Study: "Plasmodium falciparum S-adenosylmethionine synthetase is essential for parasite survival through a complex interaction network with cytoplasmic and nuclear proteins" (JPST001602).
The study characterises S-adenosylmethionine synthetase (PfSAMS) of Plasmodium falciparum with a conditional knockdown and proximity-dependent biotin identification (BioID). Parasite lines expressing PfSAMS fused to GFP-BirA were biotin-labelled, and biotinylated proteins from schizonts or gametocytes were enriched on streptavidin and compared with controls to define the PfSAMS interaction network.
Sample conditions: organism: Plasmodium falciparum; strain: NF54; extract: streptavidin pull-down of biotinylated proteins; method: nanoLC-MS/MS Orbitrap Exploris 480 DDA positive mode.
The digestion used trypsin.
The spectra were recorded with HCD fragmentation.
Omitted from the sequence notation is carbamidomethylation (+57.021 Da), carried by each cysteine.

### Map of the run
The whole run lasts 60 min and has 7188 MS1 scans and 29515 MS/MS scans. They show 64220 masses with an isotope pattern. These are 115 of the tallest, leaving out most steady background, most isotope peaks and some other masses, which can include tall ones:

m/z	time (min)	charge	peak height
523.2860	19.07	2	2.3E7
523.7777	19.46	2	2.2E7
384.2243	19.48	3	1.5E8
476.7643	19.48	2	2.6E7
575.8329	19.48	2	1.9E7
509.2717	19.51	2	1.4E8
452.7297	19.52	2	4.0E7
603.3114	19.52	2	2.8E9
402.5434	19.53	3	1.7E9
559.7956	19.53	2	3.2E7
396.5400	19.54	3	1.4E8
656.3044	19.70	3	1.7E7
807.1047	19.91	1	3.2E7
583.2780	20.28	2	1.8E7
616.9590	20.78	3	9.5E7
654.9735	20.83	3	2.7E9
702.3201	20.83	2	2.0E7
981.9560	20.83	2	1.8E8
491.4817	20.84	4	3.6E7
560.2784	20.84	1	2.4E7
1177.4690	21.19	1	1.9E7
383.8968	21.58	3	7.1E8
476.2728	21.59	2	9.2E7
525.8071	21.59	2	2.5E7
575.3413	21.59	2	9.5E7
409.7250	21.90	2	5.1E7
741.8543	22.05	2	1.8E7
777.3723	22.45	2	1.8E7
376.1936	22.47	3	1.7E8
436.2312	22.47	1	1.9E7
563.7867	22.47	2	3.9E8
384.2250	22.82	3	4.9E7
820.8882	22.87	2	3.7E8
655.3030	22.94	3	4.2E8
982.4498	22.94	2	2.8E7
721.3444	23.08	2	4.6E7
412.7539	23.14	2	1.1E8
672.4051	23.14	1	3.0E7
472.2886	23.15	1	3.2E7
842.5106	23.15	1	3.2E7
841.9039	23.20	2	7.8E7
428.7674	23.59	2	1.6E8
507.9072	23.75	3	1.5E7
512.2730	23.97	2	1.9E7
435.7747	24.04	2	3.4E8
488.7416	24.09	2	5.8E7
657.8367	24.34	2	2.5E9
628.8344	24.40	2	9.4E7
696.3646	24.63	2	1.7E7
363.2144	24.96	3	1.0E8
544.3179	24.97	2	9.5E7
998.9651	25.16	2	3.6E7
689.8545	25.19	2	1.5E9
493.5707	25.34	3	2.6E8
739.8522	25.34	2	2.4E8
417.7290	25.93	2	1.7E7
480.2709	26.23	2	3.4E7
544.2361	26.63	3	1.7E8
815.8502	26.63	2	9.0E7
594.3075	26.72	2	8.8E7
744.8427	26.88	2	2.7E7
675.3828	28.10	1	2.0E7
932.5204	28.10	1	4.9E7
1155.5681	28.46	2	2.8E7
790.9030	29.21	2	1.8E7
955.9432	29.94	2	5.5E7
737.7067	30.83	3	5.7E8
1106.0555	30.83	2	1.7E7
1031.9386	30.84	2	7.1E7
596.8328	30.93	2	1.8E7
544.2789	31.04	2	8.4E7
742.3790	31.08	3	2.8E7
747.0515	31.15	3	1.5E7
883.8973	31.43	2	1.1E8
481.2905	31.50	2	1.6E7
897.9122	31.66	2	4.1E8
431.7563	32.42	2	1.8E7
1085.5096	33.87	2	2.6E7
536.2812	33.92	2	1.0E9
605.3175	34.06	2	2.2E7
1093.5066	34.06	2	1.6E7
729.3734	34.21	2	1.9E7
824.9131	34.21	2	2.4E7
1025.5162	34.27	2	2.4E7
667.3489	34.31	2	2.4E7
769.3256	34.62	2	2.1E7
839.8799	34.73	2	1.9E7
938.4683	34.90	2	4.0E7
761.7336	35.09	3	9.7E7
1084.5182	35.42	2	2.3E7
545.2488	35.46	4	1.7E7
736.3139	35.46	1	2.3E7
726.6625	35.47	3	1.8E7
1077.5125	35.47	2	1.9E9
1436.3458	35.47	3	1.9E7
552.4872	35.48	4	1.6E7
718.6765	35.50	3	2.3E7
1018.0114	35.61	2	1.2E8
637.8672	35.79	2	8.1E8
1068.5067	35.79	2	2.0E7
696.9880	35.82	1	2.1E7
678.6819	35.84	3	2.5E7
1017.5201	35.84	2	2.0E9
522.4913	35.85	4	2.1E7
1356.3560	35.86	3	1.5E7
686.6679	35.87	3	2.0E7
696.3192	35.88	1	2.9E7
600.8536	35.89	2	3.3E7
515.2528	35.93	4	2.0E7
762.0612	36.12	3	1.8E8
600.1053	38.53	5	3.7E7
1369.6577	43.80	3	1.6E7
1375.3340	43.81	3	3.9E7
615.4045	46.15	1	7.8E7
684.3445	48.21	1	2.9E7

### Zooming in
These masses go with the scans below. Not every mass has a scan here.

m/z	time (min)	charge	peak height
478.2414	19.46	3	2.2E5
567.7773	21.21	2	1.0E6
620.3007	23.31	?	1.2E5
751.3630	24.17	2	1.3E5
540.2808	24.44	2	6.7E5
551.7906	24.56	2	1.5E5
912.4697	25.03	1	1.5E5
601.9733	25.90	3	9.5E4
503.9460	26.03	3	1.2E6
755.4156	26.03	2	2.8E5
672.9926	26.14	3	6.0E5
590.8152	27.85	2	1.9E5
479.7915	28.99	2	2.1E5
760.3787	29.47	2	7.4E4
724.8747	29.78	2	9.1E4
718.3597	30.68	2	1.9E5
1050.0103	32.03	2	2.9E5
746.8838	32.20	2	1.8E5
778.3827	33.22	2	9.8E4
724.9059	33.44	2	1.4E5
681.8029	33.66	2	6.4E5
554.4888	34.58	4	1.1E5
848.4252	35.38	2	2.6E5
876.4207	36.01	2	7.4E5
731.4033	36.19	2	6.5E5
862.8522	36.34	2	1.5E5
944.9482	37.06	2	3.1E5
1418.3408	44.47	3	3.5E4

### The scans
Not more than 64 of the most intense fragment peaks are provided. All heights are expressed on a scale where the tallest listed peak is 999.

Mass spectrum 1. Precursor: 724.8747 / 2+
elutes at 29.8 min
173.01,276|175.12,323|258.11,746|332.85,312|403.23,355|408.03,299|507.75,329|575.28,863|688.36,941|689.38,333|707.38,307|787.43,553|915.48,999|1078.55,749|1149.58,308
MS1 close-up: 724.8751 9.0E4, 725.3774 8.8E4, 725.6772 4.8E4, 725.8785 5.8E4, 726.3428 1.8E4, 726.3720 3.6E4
Ranked matches:
* IGEAYQVLGDVER [99%]
Peak labels: {"y(1)": 175.12, "internal GEA": 258.11, "y(3)": 403.23, "y(5)": 575.28, "y(6)": 688.36, "y(7)": 787.43, "y(8)": 915.48, "y(9)": 1078.55, "y(10)": 1149.58}

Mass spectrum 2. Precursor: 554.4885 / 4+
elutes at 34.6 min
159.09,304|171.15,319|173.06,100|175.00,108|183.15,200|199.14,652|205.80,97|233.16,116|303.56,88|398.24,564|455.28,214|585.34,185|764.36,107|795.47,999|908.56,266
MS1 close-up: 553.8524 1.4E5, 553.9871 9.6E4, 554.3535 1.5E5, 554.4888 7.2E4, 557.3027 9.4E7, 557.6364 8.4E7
Ranked matches: unknown

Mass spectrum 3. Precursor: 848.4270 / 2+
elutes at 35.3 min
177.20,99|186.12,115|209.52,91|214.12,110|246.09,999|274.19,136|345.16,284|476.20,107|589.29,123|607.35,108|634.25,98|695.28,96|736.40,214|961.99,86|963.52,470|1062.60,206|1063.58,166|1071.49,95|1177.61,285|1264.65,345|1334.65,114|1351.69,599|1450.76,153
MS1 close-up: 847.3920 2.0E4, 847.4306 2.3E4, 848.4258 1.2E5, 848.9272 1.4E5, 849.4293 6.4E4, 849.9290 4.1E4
Ranked matches:
* MNVSSDVNIESFVVR [99%]
Peak labels: {"internal NV-CO": 186.12, "internal NV": 214.12, "b(2)": 246.09, "y(2)": 274.19, "b(3)": 345.16, "y(5)": 607.35, "b(6)": 634.25, "y(6)": 736.40, "y(8)": 963.52, "y(9)": 1062.60, "b(10)-H2O": 1071.49, "y(10)": 1177.61, "y(11)": 1264.65, "y(12)-NH3": 1334.65, "y(12)": 1351.69, "y(13)": 1450.76}

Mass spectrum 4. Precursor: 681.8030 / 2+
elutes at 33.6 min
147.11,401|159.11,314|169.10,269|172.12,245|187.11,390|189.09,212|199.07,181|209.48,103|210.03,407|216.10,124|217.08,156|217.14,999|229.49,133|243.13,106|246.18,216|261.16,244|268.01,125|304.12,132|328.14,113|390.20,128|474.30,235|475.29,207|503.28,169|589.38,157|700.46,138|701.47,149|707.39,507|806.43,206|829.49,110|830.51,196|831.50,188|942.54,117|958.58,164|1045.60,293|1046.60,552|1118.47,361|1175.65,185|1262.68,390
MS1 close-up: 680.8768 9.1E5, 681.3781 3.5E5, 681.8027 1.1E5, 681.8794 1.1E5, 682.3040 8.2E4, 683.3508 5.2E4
Ranked matches: not identified

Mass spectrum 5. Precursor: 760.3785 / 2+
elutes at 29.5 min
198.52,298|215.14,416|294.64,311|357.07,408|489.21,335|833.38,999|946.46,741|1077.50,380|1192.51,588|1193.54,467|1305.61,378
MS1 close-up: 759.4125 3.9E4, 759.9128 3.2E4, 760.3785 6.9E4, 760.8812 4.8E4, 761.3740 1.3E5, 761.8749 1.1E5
Ranked matches:
* ITIDMINEAEQSR [90%]
Peak labels: {"b(2)": 215.14, "y(7)": 833.38, "y(8)": 946.46, "y(9)": 1077.50, "y(11)": 1305.61}

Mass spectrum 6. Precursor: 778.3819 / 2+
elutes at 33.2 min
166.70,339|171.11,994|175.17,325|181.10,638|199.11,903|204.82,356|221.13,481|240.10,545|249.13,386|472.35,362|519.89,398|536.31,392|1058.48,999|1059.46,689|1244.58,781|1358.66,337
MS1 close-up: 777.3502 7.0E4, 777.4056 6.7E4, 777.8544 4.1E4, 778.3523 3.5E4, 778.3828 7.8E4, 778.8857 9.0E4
Ranked matches:
* PTISVYEDDLFEK [90%]
Peak labels: {"a(2)": 171.11, "b(2)-H2O": 181.10, "b(2)": 199.11, "y(4)": 536.31, "y(8)": 1058.48, "y(10)": 1244.58}

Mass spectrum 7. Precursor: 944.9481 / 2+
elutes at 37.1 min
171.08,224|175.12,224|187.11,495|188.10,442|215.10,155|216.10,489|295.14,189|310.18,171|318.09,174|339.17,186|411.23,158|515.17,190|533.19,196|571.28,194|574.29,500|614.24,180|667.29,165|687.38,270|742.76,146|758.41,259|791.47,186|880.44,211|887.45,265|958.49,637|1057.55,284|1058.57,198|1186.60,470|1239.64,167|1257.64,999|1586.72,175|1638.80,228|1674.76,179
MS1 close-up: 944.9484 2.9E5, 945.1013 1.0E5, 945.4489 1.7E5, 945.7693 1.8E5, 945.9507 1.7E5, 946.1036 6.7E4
Ranked matches:
* NTSDDVAEVAEALYTYK [99%]
Peak labels: {"internal DV-CO": 187.11, "a(2)": 188.10, "internal DV": 215.10, "b(2)": 216.10, "y(2)": 310.18, "internal SDD": 318.09, "y(3)": 411.23, "b(5)-H2O": 515.17, "b(5)": 533.19, "y(4)": 574.29, "b(6)-H2O": 614.24, "y(5)": 687.38, "y(6)": 758.41, "y(7)": 887.45, "y(8)": 958.49, "y(9)": 1057.55, "y(10)": 1186.60, "y(11)-H2O": 1239.64, "y(11)": 1257.64}

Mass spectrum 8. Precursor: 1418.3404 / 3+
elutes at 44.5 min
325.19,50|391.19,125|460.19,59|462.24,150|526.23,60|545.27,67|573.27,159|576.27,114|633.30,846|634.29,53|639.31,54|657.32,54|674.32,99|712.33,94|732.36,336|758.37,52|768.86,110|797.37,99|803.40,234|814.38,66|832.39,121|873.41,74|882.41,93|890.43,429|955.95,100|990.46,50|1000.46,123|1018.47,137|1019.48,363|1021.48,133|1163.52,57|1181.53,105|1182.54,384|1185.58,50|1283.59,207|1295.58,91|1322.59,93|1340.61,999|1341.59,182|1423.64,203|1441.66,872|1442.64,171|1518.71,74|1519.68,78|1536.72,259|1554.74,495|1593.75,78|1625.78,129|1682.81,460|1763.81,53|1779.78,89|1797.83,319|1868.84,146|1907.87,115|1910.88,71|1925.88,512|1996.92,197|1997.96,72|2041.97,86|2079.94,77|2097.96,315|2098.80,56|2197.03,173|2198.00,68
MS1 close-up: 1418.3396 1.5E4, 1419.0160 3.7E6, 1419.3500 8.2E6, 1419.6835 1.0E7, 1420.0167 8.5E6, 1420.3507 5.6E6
Ranked matches: no reliable match

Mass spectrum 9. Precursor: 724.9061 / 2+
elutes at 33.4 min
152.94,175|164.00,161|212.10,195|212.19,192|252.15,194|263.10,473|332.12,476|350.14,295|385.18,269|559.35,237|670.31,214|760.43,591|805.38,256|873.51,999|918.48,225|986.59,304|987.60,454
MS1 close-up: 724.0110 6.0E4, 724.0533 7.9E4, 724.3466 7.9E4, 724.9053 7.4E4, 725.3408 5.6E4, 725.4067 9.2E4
Ranked matches:
* FDSILLNSPTITK [99%]
Peak labels: {"b(2)": 263.10, "b(3)-H2O": 332.12, "b(3)": 350.14, "y(5)": 559.35, "y(7)": 760.43, "y(8)": 873.51, "y(9)": 986.59}

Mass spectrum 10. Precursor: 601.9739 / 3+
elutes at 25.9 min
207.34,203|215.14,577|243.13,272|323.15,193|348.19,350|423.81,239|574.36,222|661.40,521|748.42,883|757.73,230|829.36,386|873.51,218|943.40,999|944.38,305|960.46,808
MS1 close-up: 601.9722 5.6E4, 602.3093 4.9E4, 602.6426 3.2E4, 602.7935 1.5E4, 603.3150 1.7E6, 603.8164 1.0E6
Ranked matches:
* KPETEDENISSLINSK [90%]
Peak labels: {"y(3)": 348.19, "y(5)": 574.36, "y(6)": 661.40, "y(7)": 748.42, "b(7)": 829.36, "b(8)": 943.40}

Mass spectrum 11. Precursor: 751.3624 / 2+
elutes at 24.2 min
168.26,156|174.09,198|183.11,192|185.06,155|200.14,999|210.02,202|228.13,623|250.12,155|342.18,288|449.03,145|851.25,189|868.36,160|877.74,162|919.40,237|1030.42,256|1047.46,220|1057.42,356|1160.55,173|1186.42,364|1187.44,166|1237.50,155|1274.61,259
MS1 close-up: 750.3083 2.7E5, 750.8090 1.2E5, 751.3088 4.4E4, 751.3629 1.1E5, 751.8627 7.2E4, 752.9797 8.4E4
Ranked matches:
* NINIQDDANDLEK [90%]
Peak labels: {"a(2)": 200.14, "b(2)": 228.13, "b(3)": 342.18, "y(8)": 919.40, "y(9)-NH3": 1030.42, "y(9)": 1047.46, "y(10)": 1160.55}

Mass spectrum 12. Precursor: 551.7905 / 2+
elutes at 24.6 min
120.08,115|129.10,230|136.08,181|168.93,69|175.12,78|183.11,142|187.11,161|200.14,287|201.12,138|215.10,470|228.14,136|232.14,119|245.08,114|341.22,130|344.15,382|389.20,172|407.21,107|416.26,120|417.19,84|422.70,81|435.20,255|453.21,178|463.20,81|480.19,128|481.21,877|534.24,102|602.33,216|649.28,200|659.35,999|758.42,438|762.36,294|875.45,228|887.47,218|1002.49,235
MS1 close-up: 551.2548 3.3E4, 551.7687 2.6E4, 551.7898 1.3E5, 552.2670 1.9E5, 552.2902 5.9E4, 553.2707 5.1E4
Ranked matches:
* NLLIDQACR [99%]
Peak labels: {"y(1)": 175.12, "a(2)": 200.14, "b(2)": 228.14, "b(3)": 341.22, "y(4)": 534.24, "y(5)": 649.28, "y(6)": 762.36, "y(7)": 875.45}

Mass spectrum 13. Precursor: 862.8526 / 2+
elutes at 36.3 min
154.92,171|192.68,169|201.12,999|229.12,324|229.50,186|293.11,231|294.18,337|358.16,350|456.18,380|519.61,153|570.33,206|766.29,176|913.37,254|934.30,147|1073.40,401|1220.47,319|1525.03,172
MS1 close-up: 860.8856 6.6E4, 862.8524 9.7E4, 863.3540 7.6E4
Ranked matches:
* DIEFFCFCDNTEK [99%]
Peak labels: {"a(2)": 201.12, "b(2)": 229.12, "b(3)": 358.16, "y(6)": 766.29, "y(7)": 913.37, "y(8)": 1073.40, "y(9)": 1220.47}

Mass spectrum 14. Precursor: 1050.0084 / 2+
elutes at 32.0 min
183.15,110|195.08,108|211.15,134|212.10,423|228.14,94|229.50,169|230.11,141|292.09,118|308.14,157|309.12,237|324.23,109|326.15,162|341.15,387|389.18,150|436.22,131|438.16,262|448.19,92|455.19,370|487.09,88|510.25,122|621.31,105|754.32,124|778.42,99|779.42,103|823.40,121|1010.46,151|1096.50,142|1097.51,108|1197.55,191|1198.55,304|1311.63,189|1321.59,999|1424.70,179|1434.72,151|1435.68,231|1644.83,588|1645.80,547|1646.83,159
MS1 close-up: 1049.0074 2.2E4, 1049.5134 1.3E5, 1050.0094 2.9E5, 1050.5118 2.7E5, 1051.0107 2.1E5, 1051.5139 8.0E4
Ranked matches:
* NPNEPILPNDQLDEFTDK [90%]
Peak labels: {"internal PI-CO": 183.15, "b(2)-NH3": 195.08, "internal PI": 211.15, "b(2)": 212.10, "b(3)-H2O": 308.14, "b(3)-NH3": 309.12, "internal PIL": 324.23, "b(3)": 326.15, "internal PNE": 341.15, "b(4)-NH3": 438.16, "b(4)": 455.19, "y(4)": 510.25, "y(6)": 754.32, "b(7)": 778.42, "y(11)": 1321.59, "y(14)": 1644.83}

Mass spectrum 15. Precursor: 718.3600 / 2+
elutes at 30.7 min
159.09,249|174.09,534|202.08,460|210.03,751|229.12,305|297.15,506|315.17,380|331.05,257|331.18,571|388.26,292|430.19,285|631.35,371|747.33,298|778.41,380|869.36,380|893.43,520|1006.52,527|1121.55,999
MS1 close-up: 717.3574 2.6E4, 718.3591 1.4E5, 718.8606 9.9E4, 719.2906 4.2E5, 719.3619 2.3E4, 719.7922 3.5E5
Ranked matches:
* NSIDLDFDQQIK [99%]
Peak labels: {"a(2)": 174.09, "b(2)": 202.08, "internal ID": 229.12, "b(3)-H2O": 297.15, "b(3)": 315.17, "y(3)": 388.26, "b(4)": 430.19, "y(5)": 631.35, "y(6)": 778.41, "y(7)": 893.43, "y(8)": 1006.52, "y(9)": 1121.55}

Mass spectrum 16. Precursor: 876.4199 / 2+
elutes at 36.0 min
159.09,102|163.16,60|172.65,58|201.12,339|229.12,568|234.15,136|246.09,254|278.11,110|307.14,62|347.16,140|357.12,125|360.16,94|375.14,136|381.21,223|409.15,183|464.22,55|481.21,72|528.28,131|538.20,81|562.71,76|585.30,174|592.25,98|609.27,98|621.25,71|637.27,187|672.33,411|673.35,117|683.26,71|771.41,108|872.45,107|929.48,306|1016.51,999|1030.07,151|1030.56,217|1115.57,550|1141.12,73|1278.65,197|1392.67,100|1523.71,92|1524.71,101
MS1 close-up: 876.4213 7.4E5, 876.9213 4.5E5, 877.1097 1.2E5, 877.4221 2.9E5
Ranked matches:
* VEMNYVSGTVSGFFSK [99%]
Peak labels: {"a(2)": 201.12, "b(2)": 229.12, "y(2)": 234.15, "internal MN": 246.09, "internal NY": 278.11, "internal EMN-H2O": 357.12, "b(3)": 360.16, "internal EMN": 375.14, "y(3)": 381.21, "internal MNY": 409.15, "internal NYVS": 464.22, "y(4)": 528.28, "internal EMNY": 538.20, "y(5)": 585.30, "a(5)": 609.27, "b(5)": 637.27, "y(6)": 672.33, "y(7)": 771.41, "y(8)": 872.45, "y(9)": 929.48, "y(10)": 1016.51, "y(11)": 1115.57, "y(12)": 1278.65, "y(13)": 1392.67, "y(14)": 1523.71, "y(14) M+1": 1524.71}

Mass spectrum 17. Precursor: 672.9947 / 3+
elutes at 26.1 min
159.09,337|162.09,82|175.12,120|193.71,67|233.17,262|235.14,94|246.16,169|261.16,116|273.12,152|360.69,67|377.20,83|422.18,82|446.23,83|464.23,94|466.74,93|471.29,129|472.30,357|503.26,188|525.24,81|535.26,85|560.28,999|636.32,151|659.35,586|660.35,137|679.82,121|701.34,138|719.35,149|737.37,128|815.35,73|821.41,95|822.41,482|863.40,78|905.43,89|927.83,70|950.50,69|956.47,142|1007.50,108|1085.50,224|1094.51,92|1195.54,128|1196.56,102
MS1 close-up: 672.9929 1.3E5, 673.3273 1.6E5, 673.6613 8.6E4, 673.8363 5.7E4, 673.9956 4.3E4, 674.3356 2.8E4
Ranked matches: unassigned

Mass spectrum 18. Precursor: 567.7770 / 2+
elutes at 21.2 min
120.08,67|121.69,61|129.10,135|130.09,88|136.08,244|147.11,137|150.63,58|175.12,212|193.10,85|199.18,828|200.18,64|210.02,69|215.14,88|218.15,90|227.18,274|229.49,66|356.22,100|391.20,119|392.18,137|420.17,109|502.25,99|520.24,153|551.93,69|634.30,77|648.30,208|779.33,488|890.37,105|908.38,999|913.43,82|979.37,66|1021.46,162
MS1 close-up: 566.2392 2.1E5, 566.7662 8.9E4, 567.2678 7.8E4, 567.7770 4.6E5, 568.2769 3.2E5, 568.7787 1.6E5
Ranked matches:
* LLEMQESER [99%]
Peak labels: {"y(1)": 175.12, "a(2)": 199.18, "a(2) M+1": 200.18, "b(2)": 227.18, "b(3)": 356.22, "y(3)": 391.20, "y(4)": 520.24, "y(5)": 648.30, "y(6)": 779.33, "y(7)-H2O": 890.37, "y(7)": 908.38, "y(8)": 1021.46}

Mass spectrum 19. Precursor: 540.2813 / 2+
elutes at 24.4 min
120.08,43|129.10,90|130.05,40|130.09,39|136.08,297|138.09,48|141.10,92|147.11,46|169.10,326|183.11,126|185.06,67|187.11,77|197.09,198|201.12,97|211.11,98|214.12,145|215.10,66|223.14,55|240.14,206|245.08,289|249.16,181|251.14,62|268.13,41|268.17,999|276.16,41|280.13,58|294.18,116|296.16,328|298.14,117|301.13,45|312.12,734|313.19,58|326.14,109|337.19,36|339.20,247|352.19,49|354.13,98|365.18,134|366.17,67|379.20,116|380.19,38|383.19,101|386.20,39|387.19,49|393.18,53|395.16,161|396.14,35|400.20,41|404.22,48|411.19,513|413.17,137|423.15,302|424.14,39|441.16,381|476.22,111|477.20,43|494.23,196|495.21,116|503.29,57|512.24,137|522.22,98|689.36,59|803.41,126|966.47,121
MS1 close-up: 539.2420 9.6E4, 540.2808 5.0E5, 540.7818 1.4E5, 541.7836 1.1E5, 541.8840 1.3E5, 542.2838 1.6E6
Ranked matches:
* IYNWVQEK [90%]
Peak labels: {"y(1)-H2O": 129.10, "y(1)-NH3": 130.09, "imm(Y)": 136.08, "y(1)": 147.11, "a(2)": 249.16, "y(2)": 276.16, "y(3)-H2O": 386.20, "y(3)-NH3": 387.19, "y(3)": 404.22, "y(4)": 503.29, "y(5)": 689.36, "y(6)": 803.41, "y(7)": 966.47}

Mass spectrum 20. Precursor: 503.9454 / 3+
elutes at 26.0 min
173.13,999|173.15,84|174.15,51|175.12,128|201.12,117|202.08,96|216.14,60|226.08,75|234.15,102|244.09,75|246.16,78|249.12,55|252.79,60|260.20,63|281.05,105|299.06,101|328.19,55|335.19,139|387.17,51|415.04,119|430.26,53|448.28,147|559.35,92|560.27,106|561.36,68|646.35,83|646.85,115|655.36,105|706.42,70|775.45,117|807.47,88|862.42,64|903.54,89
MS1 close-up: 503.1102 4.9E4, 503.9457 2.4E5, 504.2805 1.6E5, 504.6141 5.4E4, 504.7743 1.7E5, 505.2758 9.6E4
Ranked matches:
* SIENYKDVILTSK [99%]
Peak labels: {"a(2)": 173.13, "b(2)": 201.12, "y(2)-H2O": 216.14, "internal EN-H2O": 226.08, "y(2)": 234.15, "internal EN": 244.09, "internal DVI": 328.19, "y(3)": 335.19, "y(4)-H2O": 430.26, "y(4)": 448.28, "y(5)": 561.36, "y(11)-H2O++": 646.35, "y(11)-NH3++": 646.85, "y(11)++": 655.36, "y(7)": 775.45, "y(8)": 903.54}

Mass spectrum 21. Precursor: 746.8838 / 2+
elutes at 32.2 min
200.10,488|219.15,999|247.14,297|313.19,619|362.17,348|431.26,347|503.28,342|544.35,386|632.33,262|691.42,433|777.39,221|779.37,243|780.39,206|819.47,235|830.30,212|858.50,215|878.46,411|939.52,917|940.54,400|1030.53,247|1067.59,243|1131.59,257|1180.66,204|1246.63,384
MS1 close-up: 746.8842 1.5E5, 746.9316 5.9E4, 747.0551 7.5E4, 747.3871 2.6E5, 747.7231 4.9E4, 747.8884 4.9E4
Ranked matches:
* VFDTGDIIEIENK [99%]
Peak labels: {"a(2)": 219.15, "b(2)": 247.14, "b(3)": 362.17, "y(4)": 503.28, "y(5)": 632.33, "y(7)": 858.50, "y(9)": 1030.53, "y(10)": 1131.59, "y(11)": 1246.63}

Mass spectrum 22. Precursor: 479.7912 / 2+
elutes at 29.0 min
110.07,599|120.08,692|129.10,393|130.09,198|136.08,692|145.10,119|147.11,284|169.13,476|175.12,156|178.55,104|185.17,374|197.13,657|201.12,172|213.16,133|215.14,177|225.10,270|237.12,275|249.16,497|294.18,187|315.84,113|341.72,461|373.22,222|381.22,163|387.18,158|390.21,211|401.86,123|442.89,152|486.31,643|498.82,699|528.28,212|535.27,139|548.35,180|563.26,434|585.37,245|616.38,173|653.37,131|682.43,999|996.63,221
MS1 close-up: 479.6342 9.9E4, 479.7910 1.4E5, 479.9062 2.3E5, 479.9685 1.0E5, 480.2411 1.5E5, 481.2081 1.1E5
Ranked matches:
* YIPVLPTR [98%]
Peak labels: {"imm(Y)": 136.08, "y(1)": 175.12, "a(2)": 249.16, "y(6)++": 341.72, "y(3)": 373.22, "y(4)": 486.31, "y(5)": 585.37, "y(6)": 682.43}

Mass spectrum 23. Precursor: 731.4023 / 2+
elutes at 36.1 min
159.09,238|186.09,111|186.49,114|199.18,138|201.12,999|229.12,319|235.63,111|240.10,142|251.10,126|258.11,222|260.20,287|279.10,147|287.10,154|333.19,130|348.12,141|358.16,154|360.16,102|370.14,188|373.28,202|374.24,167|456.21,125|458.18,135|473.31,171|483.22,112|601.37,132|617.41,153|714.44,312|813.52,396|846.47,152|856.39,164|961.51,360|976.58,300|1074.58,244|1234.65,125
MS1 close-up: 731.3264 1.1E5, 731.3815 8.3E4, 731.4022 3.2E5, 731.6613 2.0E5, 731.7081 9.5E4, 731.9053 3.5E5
Ranked matches:
* DIEQYVLQVNLK [99%]
Peak labels: {"a(2)": 201.12, "b(2)": 229.12, "internal EQ-H2O": 240.10, "internal EQ": 258.11, "y(2)": 260.20, "b(3)": 358.16, "y(3)": 374.24, "y(4)": 473.31, "y(5)": 601.37, "y(6)": 714.44, "y(7)": 813.52, "y(8)": 976.58}

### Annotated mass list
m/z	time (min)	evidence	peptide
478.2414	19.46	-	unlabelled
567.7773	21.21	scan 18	LLEMQESER
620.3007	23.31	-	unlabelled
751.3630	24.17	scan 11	NINIQDDANDLEK
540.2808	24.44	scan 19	IYNWVQEK
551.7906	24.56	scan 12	NLLIDQACR
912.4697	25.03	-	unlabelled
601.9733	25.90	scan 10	KPETEDENISSLINSK
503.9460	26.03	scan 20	SIENYKDVILTSK
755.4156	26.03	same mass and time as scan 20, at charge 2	SIENYKDVILTSK
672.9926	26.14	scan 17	unlabelled
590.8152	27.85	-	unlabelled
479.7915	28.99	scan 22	YIPVLPTR
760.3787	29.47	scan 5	ITIDMINEAEQSR
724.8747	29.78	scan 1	IGEAYQVLGDVER
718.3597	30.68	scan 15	NSIDLDFDQQIK
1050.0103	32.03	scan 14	NPNEPILPNDQLDEFTDK
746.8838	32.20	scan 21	VFDTGDIIEIENK
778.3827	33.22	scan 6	PTISVYEDDLFEK
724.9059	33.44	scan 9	FDSILLNSPTITK
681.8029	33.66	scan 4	unlabelled
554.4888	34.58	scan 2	unlabelled
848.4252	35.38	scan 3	MNVSSDVNIESFVVR
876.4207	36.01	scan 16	VEMNYVSGTVSGFFSK
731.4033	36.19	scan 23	DIEQYVLQVNLK
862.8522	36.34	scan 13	DIEFFCFCDNTEK
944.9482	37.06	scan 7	NTSDDVAEVAEALYTYK
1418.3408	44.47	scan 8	unlabelled